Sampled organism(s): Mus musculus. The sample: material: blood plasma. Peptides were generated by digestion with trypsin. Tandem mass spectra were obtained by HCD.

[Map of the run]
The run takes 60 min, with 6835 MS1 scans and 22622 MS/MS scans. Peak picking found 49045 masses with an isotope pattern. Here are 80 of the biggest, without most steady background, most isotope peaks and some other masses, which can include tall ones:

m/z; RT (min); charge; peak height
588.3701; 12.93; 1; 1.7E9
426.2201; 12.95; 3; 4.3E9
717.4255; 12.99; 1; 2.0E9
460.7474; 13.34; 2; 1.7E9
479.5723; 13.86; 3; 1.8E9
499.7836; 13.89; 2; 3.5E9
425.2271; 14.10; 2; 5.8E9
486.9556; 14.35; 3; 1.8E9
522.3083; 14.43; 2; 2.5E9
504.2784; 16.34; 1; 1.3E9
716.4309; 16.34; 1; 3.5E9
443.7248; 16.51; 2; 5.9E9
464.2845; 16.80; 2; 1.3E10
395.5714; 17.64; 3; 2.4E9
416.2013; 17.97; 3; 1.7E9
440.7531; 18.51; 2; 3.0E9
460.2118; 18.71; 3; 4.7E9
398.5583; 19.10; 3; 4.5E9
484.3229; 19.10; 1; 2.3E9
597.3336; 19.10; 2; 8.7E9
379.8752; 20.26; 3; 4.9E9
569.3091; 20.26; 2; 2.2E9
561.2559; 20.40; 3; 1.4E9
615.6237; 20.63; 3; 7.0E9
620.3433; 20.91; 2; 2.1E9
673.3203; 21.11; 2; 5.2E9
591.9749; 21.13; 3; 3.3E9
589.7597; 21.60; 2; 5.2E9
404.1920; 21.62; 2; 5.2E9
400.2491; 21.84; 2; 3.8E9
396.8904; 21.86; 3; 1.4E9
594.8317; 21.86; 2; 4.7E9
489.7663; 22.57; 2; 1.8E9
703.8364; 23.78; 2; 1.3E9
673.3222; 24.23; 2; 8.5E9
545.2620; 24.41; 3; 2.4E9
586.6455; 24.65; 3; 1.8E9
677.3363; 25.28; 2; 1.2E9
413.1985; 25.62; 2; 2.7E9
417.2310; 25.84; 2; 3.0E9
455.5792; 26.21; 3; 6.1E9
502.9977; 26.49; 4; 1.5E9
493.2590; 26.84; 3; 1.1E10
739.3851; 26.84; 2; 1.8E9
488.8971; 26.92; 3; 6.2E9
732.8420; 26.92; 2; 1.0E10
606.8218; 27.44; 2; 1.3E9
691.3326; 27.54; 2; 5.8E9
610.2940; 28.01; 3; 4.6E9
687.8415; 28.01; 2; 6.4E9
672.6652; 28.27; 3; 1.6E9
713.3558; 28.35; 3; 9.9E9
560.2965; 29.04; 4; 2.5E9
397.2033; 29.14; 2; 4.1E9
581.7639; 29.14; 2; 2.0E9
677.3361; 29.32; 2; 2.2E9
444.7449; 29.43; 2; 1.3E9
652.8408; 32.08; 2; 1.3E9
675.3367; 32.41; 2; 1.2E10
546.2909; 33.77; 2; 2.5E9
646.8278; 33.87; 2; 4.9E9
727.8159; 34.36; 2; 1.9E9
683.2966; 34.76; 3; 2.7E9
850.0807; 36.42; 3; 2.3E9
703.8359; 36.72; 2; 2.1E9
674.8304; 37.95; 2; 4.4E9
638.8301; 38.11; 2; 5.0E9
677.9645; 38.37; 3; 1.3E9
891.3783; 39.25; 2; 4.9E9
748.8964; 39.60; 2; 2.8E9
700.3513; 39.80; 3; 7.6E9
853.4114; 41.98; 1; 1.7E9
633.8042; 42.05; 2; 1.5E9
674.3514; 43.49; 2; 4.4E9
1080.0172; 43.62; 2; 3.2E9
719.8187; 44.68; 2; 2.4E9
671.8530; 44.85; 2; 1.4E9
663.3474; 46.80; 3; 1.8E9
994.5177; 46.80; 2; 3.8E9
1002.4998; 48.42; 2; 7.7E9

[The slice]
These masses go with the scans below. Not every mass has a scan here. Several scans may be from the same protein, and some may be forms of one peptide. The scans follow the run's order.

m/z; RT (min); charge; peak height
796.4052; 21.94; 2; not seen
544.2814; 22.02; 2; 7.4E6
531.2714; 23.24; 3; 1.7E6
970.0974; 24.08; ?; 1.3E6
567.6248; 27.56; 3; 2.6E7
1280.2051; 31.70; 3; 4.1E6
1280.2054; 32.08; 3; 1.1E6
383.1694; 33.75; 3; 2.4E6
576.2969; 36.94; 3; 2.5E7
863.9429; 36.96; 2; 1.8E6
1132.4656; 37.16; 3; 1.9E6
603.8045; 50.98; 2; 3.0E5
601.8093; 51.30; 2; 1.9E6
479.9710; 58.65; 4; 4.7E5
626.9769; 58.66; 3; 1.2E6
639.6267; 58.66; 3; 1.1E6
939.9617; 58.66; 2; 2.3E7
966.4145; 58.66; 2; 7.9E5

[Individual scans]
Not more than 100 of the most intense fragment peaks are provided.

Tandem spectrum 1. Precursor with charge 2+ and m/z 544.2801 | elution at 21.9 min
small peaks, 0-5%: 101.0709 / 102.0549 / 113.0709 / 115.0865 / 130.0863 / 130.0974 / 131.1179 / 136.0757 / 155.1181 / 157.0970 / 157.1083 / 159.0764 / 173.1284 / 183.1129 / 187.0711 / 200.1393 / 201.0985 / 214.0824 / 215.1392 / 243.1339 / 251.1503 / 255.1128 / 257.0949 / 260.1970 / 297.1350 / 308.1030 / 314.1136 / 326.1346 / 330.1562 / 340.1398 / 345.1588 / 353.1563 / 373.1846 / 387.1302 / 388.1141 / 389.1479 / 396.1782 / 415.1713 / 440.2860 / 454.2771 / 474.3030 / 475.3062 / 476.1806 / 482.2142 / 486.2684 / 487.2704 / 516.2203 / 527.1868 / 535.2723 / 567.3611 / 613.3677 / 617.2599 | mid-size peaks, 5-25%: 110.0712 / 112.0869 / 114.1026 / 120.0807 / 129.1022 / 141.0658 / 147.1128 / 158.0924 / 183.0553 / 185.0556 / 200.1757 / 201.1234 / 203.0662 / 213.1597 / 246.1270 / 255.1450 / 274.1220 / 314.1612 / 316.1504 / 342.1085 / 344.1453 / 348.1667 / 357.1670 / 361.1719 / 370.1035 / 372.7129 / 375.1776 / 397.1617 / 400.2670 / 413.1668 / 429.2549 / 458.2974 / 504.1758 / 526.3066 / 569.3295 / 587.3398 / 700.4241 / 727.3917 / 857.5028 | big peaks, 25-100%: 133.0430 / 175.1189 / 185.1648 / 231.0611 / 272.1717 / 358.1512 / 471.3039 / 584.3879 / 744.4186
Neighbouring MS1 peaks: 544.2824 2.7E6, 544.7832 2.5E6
First choice: DDIC(+57.02)IAKPR
P(correct): 99%
Peaks accounted for: 112.0869 [Imm-R-NH3], 133.0430 [Imm-C(cam)], 157.1083 [y1-H2O], 158.0924 [y1-NH3], 175.1189 [y1], 200.1393 [internal-AK], 203.0662 [a2], 231.0611 [b2], 246.1270 [internal-IC(+57.02)-CO], 255.1450 [y2-NH3], 272.1717 [y2], 274.1220 [internal-IC(+57.02)], 316.1504 [a3], 326.1346 [b3-H2O], 344.1453 [b3], 345.1588 [internal-C(+57.02)IA], 372.7129 [y6^2+], 389.1479 [internal-DIC(+57.02)], 400.2670 [y3], 429.2549 [y7^2+], 454.2771 [y4-NH3], 471.3039 [y4], 476.1806 [a4], 504.1758 [b4], 535.2723 [precursor-H2O^2+], 567.3611 [y5-NH3], 584.3879 [y5], 617.2599 [b5], 727.3917 [y6-NH3], 744.4186 [y6], 857.5028 [y7]

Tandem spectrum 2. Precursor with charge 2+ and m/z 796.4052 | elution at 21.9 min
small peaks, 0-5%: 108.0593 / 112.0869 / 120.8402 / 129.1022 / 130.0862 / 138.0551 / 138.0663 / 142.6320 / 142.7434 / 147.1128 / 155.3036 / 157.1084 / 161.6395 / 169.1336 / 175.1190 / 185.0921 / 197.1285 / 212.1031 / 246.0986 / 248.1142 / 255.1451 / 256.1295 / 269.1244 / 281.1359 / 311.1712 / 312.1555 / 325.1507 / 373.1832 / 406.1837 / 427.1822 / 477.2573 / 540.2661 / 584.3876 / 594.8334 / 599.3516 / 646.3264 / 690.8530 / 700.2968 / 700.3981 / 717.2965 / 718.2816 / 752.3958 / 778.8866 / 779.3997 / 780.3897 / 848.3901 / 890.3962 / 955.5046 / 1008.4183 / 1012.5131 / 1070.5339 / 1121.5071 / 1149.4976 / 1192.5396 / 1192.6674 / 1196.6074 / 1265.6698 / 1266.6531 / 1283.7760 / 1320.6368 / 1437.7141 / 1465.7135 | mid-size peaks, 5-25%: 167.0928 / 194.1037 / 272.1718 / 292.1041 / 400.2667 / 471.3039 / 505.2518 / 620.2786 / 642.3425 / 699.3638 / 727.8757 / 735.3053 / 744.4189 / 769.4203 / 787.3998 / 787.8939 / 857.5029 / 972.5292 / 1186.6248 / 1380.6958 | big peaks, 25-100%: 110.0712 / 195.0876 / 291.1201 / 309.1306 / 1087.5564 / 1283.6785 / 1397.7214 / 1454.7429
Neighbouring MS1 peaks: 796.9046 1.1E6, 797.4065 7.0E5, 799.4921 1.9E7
Against scan 1, this peptide measures about 504.25 Da heavier. The peaks in common include that scan's y1, y2, y3, y4, y5, y6 and y7. Shifted by that mass: that scan's b2 to 735.3053 (b7 here), b3 to 848.3901 (b8 here), b4 to 1008.4183 (b9 here), b5 to 1121.5071 (b10 here).
First choice: HGNPVDDIC(+57.02)IAKPR
P(correct): 99%
Peaks accounted for: 110.0712 [Imm-H], 112.0869 [Imm-R-NH3], 157.1084 [y1-H2O], 167.0928 [a2], 169.1336 [internal-PV-CO], 175.1190 [y1], 195.0876 [b2], 197.1285 [internal-PV], 212.1031 [internal-NP], 255.1451 [y2-NH3], 269.1244 [internal-GNP], 272.1718 [y2], 281.1359 [a3], 291.1201 [b3-H2O], 292.1041 [b3-NH3], 309.1306 [b3], 311.1712 [internal-NPV], 312.1555 [internal-PVD], 400.2667 [y3], 406.1837 [b4], 427.1822 [internal-PVDD], 471.3039 [y4], 477.2573 [a5], 505.2518 [b5], 540.2661 [internal-PVDDI], 584.3876 [y5], 620.2786 [b6], 642.3425 [y11^2+], 690.8530 [y12-NH3^2+], 699.3638 [y12^2+], 700.2968 [internal-PVDDIC(+57.02)], 717.2965 [b7-H2O], 718.2816 [b7-NH3], 727.8757 [y13^2+], 735.3053 [b7], 744.4189 [y6], 787.3998 [precursor-H2O^2+], 787.8939 [precursor-NH3^2+], 848.3901 [b8], 857.5029 [y7], 955.5046 [y8-NH3], 972.5292 [y8], 1008.4183 [b9], 1070.5339 [y9-NH3], 1087.5564 [y9], 1121.5071 [b10], 1186.6248 [y10], 1192.5396 [b11], 1265.6698 [y11-H2O], 1266.6531 [y11-NH3], 1283.6785 [y11], 1320.6368 [b12], 1380.6958 [y12-NH3], 1397.7214 [y12], 1437.7141 [y13-NH3], 1454.7429 [y13]

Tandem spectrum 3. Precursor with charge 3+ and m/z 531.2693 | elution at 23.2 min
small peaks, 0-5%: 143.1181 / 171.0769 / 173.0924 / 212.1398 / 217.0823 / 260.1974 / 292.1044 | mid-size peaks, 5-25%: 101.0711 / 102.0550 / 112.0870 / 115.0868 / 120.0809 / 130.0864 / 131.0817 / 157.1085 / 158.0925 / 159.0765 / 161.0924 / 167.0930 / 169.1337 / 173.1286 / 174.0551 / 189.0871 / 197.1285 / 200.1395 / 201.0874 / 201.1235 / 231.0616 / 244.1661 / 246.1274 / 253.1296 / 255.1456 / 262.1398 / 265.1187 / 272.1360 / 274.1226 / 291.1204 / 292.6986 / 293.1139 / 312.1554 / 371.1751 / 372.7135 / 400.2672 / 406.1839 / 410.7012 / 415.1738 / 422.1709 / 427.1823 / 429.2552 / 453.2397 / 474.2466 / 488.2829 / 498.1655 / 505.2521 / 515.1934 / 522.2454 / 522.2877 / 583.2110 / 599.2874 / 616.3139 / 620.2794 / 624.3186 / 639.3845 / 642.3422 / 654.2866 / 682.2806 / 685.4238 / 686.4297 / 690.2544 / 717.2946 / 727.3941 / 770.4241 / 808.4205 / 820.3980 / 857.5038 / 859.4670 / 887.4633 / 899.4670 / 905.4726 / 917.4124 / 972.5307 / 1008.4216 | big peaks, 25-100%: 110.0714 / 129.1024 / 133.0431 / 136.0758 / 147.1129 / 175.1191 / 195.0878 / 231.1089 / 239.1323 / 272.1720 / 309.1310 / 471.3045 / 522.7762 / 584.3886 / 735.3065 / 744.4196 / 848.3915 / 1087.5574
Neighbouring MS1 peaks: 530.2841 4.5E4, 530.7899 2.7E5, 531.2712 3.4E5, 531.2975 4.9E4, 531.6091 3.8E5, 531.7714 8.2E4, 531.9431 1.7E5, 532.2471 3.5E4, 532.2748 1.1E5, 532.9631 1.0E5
The same neutral mass as scan 2, at another charge. Shared peaks include scan 2's y3, y4, y5, y6, y7, y8, y9 and y11^2+.
First choice: HGNPVDDIC(+57.02)IAKPR
P(correct): 99%
Peaks accounted for: 110.0714 [Imm-H], 112.0870 [Imm-R-NH3], 133.0431 [Imm-C(cam)], 157.1085 [y1-H2O], 158.0925 [y1-NH3], 167.0930 [a2], 169.1337 [internal-PV-CO], 175.1191 [y1], 195.0878 [b2], 197.1285 [internal-PV], 200.1395 [internal-AK], 231.0616 [internal-DD], 246.1274 [internal-IC(+57.02)-CO], 253.1296 [b5^2+], 255.1456 [y2-NH3], 272.1720 [y2], 274.1226 [internal-IC(+57.02)], 291.1204 [b3-H2O], 292.1044 [b3-NH3], 292.6986 [y5^2+], 309.1310 [b3], 312.1554 [internal-PVD], 372.7135 [y6^2+], 400.2672 [y3], 406.1839 [b4], 427.1823 [internal-PVDD], 429.2552 [y7^2+], 471.3045 [y4], 505.2521 [b5], 584.3886 [y5], 620.2794 [b6], 642.3422 [y11^2+], 717.2946 [b7-H2O], 727.3941 [y6-NH3], 735.3065 [b7], 744.4196 [y6], 820.3980 [a8], 848.3915 [b8], 857.5038 [y7], 972.5307 [y8], 1008.4216 [b9], 1087.5574 [y9]

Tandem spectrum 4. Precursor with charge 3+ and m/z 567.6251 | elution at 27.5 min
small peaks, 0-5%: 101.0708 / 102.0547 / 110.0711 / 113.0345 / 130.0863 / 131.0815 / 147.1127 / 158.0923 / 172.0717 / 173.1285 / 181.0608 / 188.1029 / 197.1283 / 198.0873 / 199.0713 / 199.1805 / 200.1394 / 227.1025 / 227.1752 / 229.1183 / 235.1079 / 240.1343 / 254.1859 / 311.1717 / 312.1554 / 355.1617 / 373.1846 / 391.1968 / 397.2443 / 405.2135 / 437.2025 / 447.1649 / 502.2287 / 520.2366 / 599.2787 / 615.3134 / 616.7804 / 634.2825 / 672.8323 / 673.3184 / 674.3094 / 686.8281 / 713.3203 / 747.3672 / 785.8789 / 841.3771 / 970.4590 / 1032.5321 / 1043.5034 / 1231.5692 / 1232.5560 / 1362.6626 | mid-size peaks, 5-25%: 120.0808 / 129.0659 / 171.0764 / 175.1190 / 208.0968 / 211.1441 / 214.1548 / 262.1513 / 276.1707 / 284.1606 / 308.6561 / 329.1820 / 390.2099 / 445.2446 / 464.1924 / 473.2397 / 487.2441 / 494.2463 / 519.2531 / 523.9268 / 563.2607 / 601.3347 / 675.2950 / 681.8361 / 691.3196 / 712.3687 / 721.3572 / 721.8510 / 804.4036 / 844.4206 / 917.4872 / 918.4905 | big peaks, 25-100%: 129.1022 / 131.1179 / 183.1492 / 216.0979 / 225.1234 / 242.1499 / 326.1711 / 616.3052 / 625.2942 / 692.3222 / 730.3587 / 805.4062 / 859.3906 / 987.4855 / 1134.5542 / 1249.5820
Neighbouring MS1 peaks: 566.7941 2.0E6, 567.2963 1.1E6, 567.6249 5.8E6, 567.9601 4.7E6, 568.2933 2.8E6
First choice: LQPLDFKENPEQSR
P(correct): 99%
Peaks accounted for: 101.0708 [Imm-Q], 102.0547 [Imm-E], 120.0808 [Imm-F], 158.0923 [y1-NH3], 175.1190 [y1], 183.1492 [internal-PL-CO], 211.1441 [internal-PL], 214.1548 [a2], 225.1234 [b2-NH3], 227.1025 [internal-PE], 229.1183 [internal-LD], 242.1499 [b2], 262.1513 [y2], 276.1707 [internal-FK], 308.6561 [y5^2+], 326.1711 [internal-PLD], 355.1617 [internal-PEQ], 373.1846 [y3-NH3], 390.2099 [y3], 391.1968 [internal-DFK], 405.2135 [internal-FKE], 473.2397 [internal-PLDF], 487.2441 [y12^3+], 494.2463 [y8^2+], 502.2287 [y4-NH3], 519.2531 [y4], 520.2366 [internal-DFKE], 599.2787 [y5-NH3], 601.3347 [internal-PLDFK], 616.3052 [y5], 616.7804 [y10-NH3^2+], 625.2942 [y10^2+], 672.8323 [y11-H2O^2+], 673.3184 [y11-NH3^2+], 681.8361 [y11^2+], 713.3203 [y6-NH3], 721.3572 [y12-H2O^2+], 721.8510 [y12-NH3^2+], 785.8789 [y13-NH3^2+], 841.3771 [y7-H2O], 859.3906 [y7], 970.4590 [y8-NH3], 987.4855 [y8], 1134.5542 [y9], 1231.5692 [y10-H2O], 1232.5560 [y10-NH3], 1249.5820 [y10], 1362.6626 [y11]
Another precursor seems to contribute: TNLLQVC(+57.02)ER, charge 2, m/z 566.79; its peaks: 216.0979 [b2], 329.1820 [b3], 464.1924 [y3], 563.2607 [y4], 691.3196 [y5], 804.4036 [y6], 917.4872 [y7]

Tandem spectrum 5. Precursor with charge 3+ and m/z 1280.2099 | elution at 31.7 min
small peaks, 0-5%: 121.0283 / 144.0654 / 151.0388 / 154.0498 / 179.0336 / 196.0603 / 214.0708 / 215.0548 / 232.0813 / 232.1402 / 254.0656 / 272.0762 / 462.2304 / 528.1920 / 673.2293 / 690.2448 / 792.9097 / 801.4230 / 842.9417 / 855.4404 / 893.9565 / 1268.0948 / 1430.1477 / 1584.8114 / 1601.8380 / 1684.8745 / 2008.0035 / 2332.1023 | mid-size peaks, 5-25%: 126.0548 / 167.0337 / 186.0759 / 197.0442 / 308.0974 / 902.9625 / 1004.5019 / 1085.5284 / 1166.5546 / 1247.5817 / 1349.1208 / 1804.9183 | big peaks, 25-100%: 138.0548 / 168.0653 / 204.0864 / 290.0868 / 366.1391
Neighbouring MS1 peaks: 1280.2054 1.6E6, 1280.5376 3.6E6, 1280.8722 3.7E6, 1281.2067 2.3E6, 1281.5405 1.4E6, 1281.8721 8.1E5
First choice: no peptide assigned

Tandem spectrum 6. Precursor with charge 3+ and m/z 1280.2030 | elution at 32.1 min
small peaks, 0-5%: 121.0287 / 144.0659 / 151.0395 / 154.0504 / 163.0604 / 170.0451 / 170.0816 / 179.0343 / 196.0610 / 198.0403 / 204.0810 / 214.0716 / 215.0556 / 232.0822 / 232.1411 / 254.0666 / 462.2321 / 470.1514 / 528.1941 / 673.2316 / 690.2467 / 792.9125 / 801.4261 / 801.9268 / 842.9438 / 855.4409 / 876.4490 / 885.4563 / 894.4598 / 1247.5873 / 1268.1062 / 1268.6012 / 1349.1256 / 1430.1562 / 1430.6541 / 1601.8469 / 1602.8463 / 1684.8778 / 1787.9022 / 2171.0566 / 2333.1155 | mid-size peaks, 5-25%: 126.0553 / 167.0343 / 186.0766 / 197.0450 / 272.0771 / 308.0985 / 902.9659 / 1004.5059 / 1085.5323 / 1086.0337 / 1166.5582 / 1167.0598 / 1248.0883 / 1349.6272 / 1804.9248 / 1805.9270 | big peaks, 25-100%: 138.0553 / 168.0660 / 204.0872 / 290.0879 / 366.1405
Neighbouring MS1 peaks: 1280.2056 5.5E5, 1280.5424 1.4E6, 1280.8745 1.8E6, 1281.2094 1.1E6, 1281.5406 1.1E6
First choice: no peptide assigned

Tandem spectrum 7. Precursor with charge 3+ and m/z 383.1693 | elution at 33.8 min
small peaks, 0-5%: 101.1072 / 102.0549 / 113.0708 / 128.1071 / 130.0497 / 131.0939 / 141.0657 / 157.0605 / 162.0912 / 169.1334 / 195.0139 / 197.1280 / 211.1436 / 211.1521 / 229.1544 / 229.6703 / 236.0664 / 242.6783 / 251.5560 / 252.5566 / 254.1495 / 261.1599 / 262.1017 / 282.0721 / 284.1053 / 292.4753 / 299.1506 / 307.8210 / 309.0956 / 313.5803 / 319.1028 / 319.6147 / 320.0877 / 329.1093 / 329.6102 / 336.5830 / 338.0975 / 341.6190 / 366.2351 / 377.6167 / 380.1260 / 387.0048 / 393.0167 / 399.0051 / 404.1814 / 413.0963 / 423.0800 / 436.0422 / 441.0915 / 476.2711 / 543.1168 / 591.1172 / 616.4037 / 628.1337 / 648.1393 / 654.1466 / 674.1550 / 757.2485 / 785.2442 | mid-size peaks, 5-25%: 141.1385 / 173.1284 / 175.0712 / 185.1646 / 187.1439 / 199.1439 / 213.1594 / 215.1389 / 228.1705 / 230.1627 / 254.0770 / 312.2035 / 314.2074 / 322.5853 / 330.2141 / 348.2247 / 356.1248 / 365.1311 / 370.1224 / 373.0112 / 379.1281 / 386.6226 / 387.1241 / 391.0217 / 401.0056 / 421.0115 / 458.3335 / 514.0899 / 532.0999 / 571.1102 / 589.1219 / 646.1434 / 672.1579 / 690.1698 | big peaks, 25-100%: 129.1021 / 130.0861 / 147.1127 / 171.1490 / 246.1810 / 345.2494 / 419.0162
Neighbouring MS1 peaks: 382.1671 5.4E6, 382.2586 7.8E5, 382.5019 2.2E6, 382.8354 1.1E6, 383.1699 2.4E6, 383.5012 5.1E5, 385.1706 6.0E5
First choice: DSC(+57.02)MGTLVVK with a potassium ion in place of a proton (+37.956 Da); the site is not settled
P(correct): 90%
Peaks accounted for: 101.1072 [Imm-K], 129.1021 [y1-H2O], 130.0861 [y1-NH3], 147.1127 [y1], 173.1284 [y3^2+], 228.1705 [y2-H2O], 229.1544 [y2-NH3], 229.6703 [y4^2+], 246.1810 [y2], 314.2074 [internal-TLV], 345.2494 [y3], 458.3335 [y4], 616.4037 [y6], 672.1579 [b6-H2O]

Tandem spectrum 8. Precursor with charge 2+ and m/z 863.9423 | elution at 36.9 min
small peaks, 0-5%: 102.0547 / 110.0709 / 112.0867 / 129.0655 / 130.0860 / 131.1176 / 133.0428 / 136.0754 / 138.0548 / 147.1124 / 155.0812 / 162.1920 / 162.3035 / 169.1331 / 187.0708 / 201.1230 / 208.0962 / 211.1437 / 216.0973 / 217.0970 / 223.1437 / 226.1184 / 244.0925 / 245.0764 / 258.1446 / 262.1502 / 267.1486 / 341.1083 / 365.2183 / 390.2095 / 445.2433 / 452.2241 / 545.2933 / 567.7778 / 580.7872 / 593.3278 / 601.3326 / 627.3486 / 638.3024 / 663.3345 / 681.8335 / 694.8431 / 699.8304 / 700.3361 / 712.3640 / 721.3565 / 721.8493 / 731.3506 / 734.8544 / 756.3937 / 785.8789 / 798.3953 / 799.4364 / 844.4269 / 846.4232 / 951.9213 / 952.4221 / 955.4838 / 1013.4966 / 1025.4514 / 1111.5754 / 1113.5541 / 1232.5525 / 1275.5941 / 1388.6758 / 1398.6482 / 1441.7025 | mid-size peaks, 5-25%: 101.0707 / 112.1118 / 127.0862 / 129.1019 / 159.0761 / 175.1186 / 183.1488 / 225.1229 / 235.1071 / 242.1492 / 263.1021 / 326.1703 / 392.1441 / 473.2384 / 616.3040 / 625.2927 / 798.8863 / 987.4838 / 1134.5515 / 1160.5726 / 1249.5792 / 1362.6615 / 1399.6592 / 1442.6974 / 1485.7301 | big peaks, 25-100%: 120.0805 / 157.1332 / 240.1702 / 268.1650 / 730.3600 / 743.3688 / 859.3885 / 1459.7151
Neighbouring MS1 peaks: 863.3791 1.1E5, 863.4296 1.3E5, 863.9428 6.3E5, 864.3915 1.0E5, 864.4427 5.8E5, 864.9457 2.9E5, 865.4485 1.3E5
Compared with scan 4, the neutral mass is about 26.02 Da heavier. Shared peaks include that scan's y5, y7, y8, y9, y10, y10^2+, y11 and y11^2+. Shifted by that mass: scan 4's b2 to 268.1650.
First choice: (+26.02)-LQPLDFKENPEQSR
P(correct): 65%
Peaks accounted for: 101.0707 [Imm-Q], 102.0547 [Imm-E], 112.0867 [Imm-R-NH3], 112.1118 [a1], 120.0805 [Imm-F], 175.1186 [y1], 183.1488 [internal-PL-CO], 211.1437 [internal-PL], 216.0973 [internal-QS], 226.1184 [internal-QP], 235.1071 [internal-DF-CO], 240.1702 [a2], 244.0925 [internal-EN], 258.1446 [internal-KE], 262.1502 [y2], 263.1021 [internal-DF], 268.1650 [b2], 326.1703 [internal-PLD], 365.2183 [b3], 390.2095 [y3], 473.2384 [internal-PLDF], 567.7778 [y9^2+], 593.3278 [b5], 601.3326 [internal-PLDFK], 616.3040 [y5], 625.2927 [y10^2+], 681.8335 [y11^2+], 721.3565 [y12-H2O^2+], 721.8493 [y12-NH3^2+], 785.8789 [y13-NH3^2+], 859.3885 [y7], 987.4838 [y8], 1111.5754 [b9], 1134.5515 [y9], 1232.5525 [y10-NH3], 1249.5792 [y10], 1362.6615 [y11], 1441.7025 [y12-H2O], 1442.6974 [y12-NH3], 1459.7151 [y12]

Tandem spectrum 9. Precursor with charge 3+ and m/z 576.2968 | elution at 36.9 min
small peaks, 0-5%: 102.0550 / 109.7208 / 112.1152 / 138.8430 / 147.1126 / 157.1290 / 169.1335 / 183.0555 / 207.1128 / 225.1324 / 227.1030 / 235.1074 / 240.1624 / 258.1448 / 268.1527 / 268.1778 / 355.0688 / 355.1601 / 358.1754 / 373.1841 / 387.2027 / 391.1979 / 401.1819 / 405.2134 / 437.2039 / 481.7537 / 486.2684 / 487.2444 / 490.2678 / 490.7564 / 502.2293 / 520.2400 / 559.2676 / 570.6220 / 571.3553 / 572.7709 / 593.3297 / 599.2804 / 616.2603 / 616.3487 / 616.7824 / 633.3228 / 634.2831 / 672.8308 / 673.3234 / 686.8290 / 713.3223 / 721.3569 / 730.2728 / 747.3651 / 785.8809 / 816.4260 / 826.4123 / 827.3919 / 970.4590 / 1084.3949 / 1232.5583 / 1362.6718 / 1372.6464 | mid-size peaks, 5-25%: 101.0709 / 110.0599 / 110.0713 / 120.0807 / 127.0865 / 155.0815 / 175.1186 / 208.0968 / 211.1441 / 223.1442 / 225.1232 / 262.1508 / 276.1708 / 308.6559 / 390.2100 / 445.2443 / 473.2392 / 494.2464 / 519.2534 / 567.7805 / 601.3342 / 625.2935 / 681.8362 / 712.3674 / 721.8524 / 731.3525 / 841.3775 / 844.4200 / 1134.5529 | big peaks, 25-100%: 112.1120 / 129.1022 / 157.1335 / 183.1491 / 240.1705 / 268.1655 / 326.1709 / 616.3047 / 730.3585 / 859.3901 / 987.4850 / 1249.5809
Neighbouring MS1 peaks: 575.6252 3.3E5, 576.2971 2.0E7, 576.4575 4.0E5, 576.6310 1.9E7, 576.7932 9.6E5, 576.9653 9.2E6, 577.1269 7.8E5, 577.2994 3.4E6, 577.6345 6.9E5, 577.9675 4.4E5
Relative to scan 4, this peptide measures about 26.02 Da heavier. Shared peaks include that scan's y8, y8^2+, y9, y10, y10^2+, y11, y11^2+ and y12^3+. Moved by the same mass: that scan's b2 to 268.1655.
First choice: (+26.02)-LQPLDFKENPEQSR
P(correct): 85%
Peaks accounted for: 101.0709 [Imm-Q], 102.0550 [Imm-E], 112.1120 [a1], 120.0807 [Imm-F], 175.1186 [y1], 183.1491 [internal-PL-CO], 211.1441 [internal-PL], 227.1030 [internal-PE], 240.1705 [a2], 258.1448 [internal-KE], 262.1508 [y2], 268.1655 [b2], 276.1708 [internal-FK], 308.6559 [y5^2+], 326.1709 [internal-PLD], 355.1601 [internal-PEQ], 373.1841 [y3-NH3], 387.2027 [internal-FKE-H2O], 390.2100 [y3], 391.1979 [internal-DFK], 405.2134 [internal-FKE], 473.2392 [internal-PLDF], 487.2444 [y12^3+], 490.2678 [b8-H2O^2+], 490.7564 [b8-NH3^2+], 494.2464 [y8^2+], 502.2293 [y4-NH3], 519.2534 [y4], 520.2400 [internal-DFKE], 559.2676 [y9-NH3^2+], 567.7805 [y9^2+], 570.6220 [precursor-NH3^3+], 593.3297 [b5], 599.2804 [y5-NH3], 601.3342 [internal-PLDFK], 616.3047 [y5], 616.7824 [y10-NH3^2+], 625.2935 [y10^2+], 672.8308 [y11-H2O^2+], 673.3234 [y11-NH3^2+], 681.8362 [y11^2+], 713.3223 [y6-NH3], 721.3569 [y12-H2O^2+], 721.8524 [y12-NH3^2+], 785.8809 [y13-NH3^2+], 841.3775 [y7-H2O], 859.3901 [y7], 970.4590 [y8-NH3], 987.4850 [y8], 1134.5529 [y9], 1232.5583 [y10-NH3], 1249.5809 [y10], 1362.6718 [y11]

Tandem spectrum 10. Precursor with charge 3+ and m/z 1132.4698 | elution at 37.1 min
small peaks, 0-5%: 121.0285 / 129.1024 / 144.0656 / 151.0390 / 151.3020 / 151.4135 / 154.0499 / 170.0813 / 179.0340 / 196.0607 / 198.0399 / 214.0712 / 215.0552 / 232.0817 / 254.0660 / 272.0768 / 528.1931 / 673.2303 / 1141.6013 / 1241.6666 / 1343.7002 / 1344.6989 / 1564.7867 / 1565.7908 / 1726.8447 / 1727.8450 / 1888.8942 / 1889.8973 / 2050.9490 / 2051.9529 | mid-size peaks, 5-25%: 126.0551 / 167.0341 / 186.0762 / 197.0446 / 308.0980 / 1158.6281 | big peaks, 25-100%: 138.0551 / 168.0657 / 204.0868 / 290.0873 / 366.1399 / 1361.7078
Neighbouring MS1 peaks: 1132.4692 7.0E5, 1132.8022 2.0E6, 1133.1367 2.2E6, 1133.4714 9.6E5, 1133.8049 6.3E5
First choice: none found

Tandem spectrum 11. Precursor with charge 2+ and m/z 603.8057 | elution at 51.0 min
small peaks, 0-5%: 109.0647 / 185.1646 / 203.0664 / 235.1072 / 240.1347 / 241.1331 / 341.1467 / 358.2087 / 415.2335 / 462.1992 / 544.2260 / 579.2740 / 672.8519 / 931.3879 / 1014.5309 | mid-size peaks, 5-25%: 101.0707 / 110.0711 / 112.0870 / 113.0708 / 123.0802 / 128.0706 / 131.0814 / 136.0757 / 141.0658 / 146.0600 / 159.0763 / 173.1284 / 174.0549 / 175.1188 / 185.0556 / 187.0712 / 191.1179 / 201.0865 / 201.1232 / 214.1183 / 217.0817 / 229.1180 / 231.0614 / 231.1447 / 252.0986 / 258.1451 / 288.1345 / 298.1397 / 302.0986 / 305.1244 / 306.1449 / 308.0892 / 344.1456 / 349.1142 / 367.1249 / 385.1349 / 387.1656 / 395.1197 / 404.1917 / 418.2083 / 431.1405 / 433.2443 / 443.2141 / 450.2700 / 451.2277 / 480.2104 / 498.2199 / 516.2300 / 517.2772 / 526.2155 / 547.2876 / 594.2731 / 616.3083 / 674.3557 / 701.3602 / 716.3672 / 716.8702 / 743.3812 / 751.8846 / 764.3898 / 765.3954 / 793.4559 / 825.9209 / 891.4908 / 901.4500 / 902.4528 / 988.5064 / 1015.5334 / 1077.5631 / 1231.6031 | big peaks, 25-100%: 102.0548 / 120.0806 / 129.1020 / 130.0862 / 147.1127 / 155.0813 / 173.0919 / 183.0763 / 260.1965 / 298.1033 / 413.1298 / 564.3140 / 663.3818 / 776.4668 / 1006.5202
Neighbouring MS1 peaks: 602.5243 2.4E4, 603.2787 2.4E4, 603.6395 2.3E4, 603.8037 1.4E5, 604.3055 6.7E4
First choice: EADDIVNW(+3.99)LK
P(correct): 90%
Peaks accounted for: 102.0548 [a1], 129.1020 [y1-H2O], 130.0862 [y1-NH3], 147.1127 [y1], 159.0763 [internal-AD-CO], 173.0919 [a2], 183.0763 [b2-H2O], 187.0712 [internal-AD], 201.0865 [b2], 201.1232 [internal-DI-CO], 203.0664 [internal-DD-CO], 214.1183 [internal-VN], 229.1180 [internal-DI], 231.0614 [internal-DD], 260.1965 [y2], 298.1033 [b3-H2O], 302.0986 [internal-ADD], 305.1244 [internal-NW(+3.99)], 344.1456 [internal-DDI], 404.1917 [internal-VNW(+3.99)], 413.1298 [b4-H2O], 418.2083 [internal-NW(+3.99)L], 431.1405 [b4], 433.2443 [y3-NH3], 443.2141 [internal-DDIV], 450.2700 [y3], 516.2300 [a5], 517.2772 [internal-IVNW(+3.99)], 526.2155 [b5-H2O], 544.2260 [b5], 547.2876 [y4-NH3], 564.3140 [y4], 663.3818 [y5], 776.4668 [y6], 891.4908 [y7], 988.5064 [y8-H2O], 1006.5202 [y8], 1077.5631 [y9]

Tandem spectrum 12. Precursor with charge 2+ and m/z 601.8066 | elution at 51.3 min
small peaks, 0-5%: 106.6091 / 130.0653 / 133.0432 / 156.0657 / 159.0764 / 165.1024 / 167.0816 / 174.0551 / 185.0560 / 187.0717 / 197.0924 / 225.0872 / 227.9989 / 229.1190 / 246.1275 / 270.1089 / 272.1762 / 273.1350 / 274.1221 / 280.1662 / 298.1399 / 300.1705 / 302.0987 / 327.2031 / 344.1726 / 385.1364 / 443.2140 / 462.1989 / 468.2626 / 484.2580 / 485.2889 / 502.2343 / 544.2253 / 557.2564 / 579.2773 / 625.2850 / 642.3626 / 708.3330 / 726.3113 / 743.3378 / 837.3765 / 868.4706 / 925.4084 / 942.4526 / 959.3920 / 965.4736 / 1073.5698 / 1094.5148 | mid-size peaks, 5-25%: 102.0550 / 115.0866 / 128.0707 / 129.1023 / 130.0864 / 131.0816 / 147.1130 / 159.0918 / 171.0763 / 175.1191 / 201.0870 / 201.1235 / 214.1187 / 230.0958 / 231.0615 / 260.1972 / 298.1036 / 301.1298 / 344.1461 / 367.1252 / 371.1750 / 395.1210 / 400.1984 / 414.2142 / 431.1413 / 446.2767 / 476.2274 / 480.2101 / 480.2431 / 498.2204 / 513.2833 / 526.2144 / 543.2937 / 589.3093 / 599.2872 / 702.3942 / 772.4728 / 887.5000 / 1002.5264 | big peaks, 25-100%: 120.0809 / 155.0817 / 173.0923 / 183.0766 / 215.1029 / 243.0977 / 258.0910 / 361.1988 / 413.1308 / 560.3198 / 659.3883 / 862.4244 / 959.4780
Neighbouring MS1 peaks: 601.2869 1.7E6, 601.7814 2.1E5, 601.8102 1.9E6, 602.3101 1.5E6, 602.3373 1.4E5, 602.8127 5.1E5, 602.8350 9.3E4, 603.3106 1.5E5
Compared with scan 11, the neutral mass is about 4.00 Da lighter. Recurring here: that scan's b2, b4, b5, y1 and y2. Moved by the same mass: scan 11's y3 to 446.2767, y4 to 560.3198, y5 to 659.3883, y6 to 772.4728, y7 to 887.5000.
First choice: EADDIVNWLK
P(correct): 99%
Peaks accounted for: 102.0550 [a1], 129.1023 [y1-H2O], 130.0864 [y1-NH3], 147.1130 [y1], 159.0918 [Imm-W], 173.0923 [a2], 183.0766 [b2-H2O], 201.0870 [b2], 260.1972 [y2], 298.1036 [b3-H2O], 302.0987 [internal-ADD], 327.2031 [internal-IVN], 344.1461 [internal-DDI], 400.1984 [internal-VNW], 413.1308 [b4-H2O], 414.2142 [internal-NWL], 431.1413 [b4], 443.2140 [internal-DDIV], 446.2767 [y3], 513.2833 [internal-IVNW], 526.2144 [b5-H2O], 543.2937 [y4-NH3], 544.2253 [b5], 560.3198 [y4], 625.2850 [b6-H2O], 642.3626 [y5-NH3], 659.3883 [y5], 772.4728 [y6], 887.5000 [y7], 925.4084 [b8-H2O], 1002.5264 [y8], 1073.5698 [y9]

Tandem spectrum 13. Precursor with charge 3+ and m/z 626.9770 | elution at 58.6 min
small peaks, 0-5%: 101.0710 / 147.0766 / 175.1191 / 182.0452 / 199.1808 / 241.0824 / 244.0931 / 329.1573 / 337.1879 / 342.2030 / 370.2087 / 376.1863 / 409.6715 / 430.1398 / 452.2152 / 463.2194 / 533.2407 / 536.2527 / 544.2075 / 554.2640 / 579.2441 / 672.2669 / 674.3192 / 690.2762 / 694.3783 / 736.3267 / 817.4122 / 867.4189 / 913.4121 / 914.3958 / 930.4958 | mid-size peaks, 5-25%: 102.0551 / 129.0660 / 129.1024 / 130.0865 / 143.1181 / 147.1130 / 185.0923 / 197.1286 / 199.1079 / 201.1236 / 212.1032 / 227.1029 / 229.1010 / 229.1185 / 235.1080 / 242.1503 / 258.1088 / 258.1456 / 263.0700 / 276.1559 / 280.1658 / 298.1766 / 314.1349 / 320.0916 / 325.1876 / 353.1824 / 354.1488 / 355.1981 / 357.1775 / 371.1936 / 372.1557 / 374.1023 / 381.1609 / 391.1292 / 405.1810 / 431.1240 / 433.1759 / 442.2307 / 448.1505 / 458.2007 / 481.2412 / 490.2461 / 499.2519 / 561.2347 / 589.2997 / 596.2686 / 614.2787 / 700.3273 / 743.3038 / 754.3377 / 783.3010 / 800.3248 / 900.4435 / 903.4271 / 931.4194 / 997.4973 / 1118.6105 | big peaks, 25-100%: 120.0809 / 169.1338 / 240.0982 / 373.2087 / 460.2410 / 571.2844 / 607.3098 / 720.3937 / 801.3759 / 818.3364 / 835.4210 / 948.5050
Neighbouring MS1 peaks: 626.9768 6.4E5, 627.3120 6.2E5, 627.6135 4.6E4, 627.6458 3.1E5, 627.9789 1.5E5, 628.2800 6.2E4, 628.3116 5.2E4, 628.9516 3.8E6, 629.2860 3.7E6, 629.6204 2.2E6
First choice: EQLQDM(+15.99)GLIDLFSPEK
P(correct): 99%
Peaks accounted for: 101.0710 [Imm-Q], 102.0551 [a1], 120.0809 [Imm-F], 129.1024 [y1-H2O], 130.0865 [y1-NH3], 147.1130 [y1], 185.0923 [internal-SP], 199.1079 [internal-PE-CO], 201.1236 [internal-ID-CO], 227.1029 [internal-PE], 229.1185 [internal-ID], 235.1080 [internal-FS], 240.0982 [b2-H2O], 241.0824 [b2-NH3], 242.1503 [internal-QL], 244.0931 [internal-QD], 258.1088 [b2], 258.1456 [y2-H2O], 263.0700 [internal-DM(+15.99)], 276.1559 [y2], 314.1349 [internal-SPE], 320.0916 [internal-DM(+15.99)G], 342.2030 [internal-LID], 353.1824 [b3-H2O], 355.1981 [y3-H2O], 357.1775 [internal-LQD], 370.2087 [internal-QLQ], 371.1936 [b3], 373.2087 [y3], 376.1863 [internal-DLF], 391.1292 [internal-QDM(+15.99)], 433.1759 [internal-DM(+15.99)GL], 442.2307 [y4-H2O], 448.1505 [internal-QDM(+15.99)G], 460.2410 [y4], 463.2194 [internal-DLFS], 481.2412 [b4-H2O], 499.2519 [b4], 589.2997 [y5-H2O], 596.2686 [b5-H2O], 607.3098 [y5], 614.2787 [b5], 720.3937 [y6], 743.3038 [b6-H2O], 754.3377 [b7-CH4SO], 800.3248 [b7-H2O], 817.4122 [y7-H2O], 818.3364 [b7], 835.4210 [y7], 867.4189 [b8-CH4SO], 903.4271 [a8], 913.4121 [b8-H2O], 914.3958 [b8-NH3], 930.4958 [y8-H2O], 931.4194 [b8], 948.5050 [y8], 1118.6105 [y10]

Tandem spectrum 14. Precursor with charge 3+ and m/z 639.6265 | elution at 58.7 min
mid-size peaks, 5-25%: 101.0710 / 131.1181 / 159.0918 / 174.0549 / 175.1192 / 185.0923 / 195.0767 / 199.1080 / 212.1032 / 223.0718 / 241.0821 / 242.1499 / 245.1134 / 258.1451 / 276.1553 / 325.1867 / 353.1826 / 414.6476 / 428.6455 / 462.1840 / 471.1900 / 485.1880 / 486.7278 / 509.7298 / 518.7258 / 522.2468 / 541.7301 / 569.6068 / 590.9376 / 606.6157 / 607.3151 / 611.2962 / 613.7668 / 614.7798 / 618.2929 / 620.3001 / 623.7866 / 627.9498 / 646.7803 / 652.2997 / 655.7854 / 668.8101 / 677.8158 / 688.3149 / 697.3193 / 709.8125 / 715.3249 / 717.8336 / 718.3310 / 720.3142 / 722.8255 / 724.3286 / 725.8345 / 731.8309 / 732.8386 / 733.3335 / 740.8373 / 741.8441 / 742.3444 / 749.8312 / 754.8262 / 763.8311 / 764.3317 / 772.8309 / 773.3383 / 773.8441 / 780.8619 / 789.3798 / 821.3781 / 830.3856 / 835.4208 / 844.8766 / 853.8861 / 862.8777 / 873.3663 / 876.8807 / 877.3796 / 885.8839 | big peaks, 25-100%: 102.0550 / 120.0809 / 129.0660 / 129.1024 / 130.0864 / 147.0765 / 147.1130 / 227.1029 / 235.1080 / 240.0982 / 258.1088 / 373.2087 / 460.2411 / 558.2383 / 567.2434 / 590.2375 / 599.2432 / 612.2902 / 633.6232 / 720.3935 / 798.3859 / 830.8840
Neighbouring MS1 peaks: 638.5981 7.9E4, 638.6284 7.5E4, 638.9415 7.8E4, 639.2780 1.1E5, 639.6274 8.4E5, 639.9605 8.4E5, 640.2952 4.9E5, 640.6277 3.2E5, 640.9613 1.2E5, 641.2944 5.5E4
Against scan 13, this peptide measures about 37.95 Da heavier. The peaks in common include that scan's b2, y1, y2, y3, y4, y5, y6 and y7.
First choice: EQLQDM(+15.99)GLIDLFSPEK with a calcium ion in place of two protons (+37.947 Da) (unlocalised)
P(correct): 90%
Peaks accounted for: 101.0710 [Imm-Q], 102.0550 [a1], 120.0809 [Imm-F], 129.1024 [y1-H2O], 130.0864 [y1-NH3], 147.1130 [y1], 240.0982 [b2-H2O], 241.0821 [b2-NH3], 258.1088 [b2], 258.1451 [y2-H2O], 276.1553 [y2], 353.1826 [b3-H2O], 373.2087 [y3], 460.2411 [y4], 607.3151 [y5], 618.2929 [precursor-CH4SO^3+], 633.6232 [precursor-H2O^3+], 677.8158 [y12-CH4SO^2+], 709.8125 [y12^2+], 720.3935 [y6], 741.8441 [y13-CH4SO^2+], 742.3444 [y13-CH4SO^2+ iso1], 773.8441 [y13^2+], 798.3859 [y14-CH4SO^2+], 821.3781 [y14-H2O^2+], 830.3856 [y14^2+], 830.8840 [y14^2+ iso1], 835.4208 [y7]

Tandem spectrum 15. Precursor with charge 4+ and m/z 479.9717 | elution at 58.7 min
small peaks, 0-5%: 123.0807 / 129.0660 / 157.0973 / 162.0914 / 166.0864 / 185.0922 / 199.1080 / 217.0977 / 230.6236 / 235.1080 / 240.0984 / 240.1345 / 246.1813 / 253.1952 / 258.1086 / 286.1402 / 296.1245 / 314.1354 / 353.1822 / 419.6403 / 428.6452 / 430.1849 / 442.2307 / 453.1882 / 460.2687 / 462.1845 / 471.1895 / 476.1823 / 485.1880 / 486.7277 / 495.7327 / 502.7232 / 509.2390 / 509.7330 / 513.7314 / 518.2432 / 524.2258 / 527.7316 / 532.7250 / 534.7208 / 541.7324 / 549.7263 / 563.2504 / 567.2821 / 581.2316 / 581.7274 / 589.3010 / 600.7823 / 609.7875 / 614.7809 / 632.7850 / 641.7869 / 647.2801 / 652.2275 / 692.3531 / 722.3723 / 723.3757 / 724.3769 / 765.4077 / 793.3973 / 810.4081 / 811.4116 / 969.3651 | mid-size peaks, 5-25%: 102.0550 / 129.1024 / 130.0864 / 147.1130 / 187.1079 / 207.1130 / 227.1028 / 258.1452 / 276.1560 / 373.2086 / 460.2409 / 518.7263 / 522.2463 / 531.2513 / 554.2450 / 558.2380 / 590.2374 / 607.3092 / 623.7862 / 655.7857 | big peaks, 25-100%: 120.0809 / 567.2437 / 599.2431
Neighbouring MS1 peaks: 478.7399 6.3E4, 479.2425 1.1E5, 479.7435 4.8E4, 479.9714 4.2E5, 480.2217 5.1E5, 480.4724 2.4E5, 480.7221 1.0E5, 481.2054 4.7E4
The same neutral mass as scan 14, at another charge and at about the same time. Recurring here: that scan's b2, y1, y2, y3, y4 and y5.
First choice: EQLQDM(+15.99)GLIDLFSPEK plus a calcium ion in place of two protons (+37.947 Da), site not determined
P(correct): 90%
Peaks accounted for: 102.0550 [a1], 120.0809 [Imm-F], 129.1024 [y1-H2O], 130.0864 [y1-NH3], 147.1130 [y1], 157.0973 [internal-SP-CO], 185.0922 [internal-SP], 187.1079 [y3^2+], 199.1080 [internal-PE-CO], 207.1130 [internal-FS-CO], 217.0977 [internal-FS-H2O], 227.1028 [internal-PE], 230.6236 [y4^2+], 235.1080 [internal-FS], 240.0984 [b2-H2O], 258.1086 [b2], 258.1452 [y2-H2O], 276.1560 [y2], 296.1245 [internal-SPE-H2O], 314.1354 [internal-SPE], 353.1822 [b3-H2O], 373.2086 [y3], 442.2307 [y4-H2O], 460.2409 [y4], 589.3010 [y5-H2O], 607.3092 [y5], 652.2275 [b5], 969.3651 [b8]

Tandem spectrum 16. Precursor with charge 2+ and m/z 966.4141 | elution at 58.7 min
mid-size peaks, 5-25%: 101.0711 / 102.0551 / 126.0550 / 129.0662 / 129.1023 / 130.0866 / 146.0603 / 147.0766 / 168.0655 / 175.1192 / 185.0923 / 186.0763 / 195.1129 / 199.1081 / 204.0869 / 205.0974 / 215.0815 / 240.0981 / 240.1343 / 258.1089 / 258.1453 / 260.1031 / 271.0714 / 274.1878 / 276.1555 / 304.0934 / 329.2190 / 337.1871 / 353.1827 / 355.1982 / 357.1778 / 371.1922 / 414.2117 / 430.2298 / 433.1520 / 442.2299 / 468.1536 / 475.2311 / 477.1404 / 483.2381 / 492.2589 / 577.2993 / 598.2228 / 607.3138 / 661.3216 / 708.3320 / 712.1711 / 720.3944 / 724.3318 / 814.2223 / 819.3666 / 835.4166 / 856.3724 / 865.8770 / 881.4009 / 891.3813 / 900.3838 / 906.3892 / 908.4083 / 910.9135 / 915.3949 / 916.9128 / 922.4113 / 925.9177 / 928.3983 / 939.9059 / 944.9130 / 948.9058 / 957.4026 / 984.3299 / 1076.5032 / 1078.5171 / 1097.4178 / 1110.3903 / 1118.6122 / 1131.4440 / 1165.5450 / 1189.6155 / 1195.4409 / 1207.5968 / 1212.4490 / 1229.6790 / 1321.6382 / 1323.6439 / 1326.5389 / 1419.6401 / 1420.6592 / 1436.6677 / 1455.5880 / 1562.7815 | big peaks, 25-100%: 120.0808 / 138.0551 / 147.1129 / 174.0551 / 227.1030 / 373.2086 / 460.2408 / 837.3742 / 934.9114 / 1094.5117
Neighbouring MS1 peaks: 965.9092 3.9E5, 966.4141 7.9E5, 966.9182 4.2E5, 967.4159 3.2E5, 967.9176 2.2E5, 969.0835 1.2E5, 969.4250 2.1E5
Relative to scan 13, the neutral mass is about 52.90 Da heavier. Recurring here: scan 13's y1, y2, y3, y4, y5, y6, y7 and y10. Moved by the same mass: scan 13's b8 to 984.3299.
First choice: EQLQDM(+15.99)GLIDLFSPEK and an iron(III) ion in place of three protons (+52.911 Da), position not fixed by the fragments
P(correct): 90%
Peaks accounted for: 101.0711 [Imm-Q], 102.0551 [a1], 120.0808 [Imm-F], 129.1023 [y1-H2O], 130.0866 [y1-NH3], 147.1129 [y1], 240.0981 [b2-H2O], 258.1089 [b2], 258.1453 [y2-H2O], 276.1555 [y2], 353.1827 [b3-H2O], 355.1982 [y3-H2O], 371.1922 [b3], 373.2086 [y3], 442.2299 [y4-H2O], 460.2408 [y4], 607.3138 [y5], 720.3944 [y6], 814.2223 [b6], 835.4166 [y7], 957.4026 [precursor-H2O^2+], 984.3299 [b8], 1097.4178 [b9], 1118.6122 [y10], 1212.4490 [b10]

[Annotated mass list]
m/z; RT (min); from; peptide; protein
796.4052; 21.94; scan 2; HGNPVDDIC(+57.02)IAKPR; Serpinc1
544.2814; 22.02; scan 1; DDIC(+57.02)IAKPR; Serpinc1
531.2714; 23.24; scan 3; HGNPVDDIC(+57.02)IAKPR; Serpinc1
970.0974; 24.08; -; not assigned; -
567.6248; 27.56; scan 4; LQPLDFKENPEQSR; Serpinc1
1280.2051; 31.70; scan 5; not assigned; -
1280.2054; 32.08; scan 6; not assigned; -
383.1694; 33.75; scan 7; DSC(+57.02)MGTLVVK with a potassium ion in place of a proton (+37.956 Da) (unlocalised); C3 of Bos taurus, a contaminant
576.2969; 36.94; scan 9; (+26.02)-LQPLDFKENPEQSR; Serpinc1
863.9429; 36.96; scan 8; (+26.02)-LQPLDFKENPEQSR (uncertain); Serpinc1, if the peptide is right
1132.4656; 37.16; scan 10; not assigned; -
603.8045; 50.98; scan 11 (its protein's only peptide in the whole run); EADDIVNW(+3.99)LK; P4hb (rests on one peptide)
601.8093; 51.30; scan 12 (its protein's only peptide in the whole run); EADDIVNWLK; P4hb (rests on one peptide)
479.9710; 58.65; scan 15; EQLQDM(+15.99)GLIDLFSPEK + a calcium ion in place of two protons (+37.947 Da) (site open); Serpinc1
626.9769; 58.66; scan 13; EQLQDM(+15.99)GLIDLFSPEK; Serpinc1
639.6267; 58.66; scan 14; EQLQDM(+15.99)GLIDLFSPEK and a calcium ion in place of two protons (+37.947 Da), position not fixed by the fragments; Serpinc1
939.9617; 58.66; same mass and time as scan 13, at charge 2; EQLQDM(+15.99)GLIDLFSPEK; Serpinc1
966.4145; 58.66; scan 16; EQLQDM(+15.99)GLIDLFSPEK with an iron(III) ion in place of three protons (+52.911 Da) (unlocalised); Serpinc1

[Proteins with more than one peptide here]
- Scans 1, 2, 3, 4, 9, 13, 14, 15 and 16: 4 peptides of Antithrombin-III (Serpinc1, P32261). These scans cover residues 33-46, 203-216 and 366-381 of its 465 residues. Scan 8 may belong here too.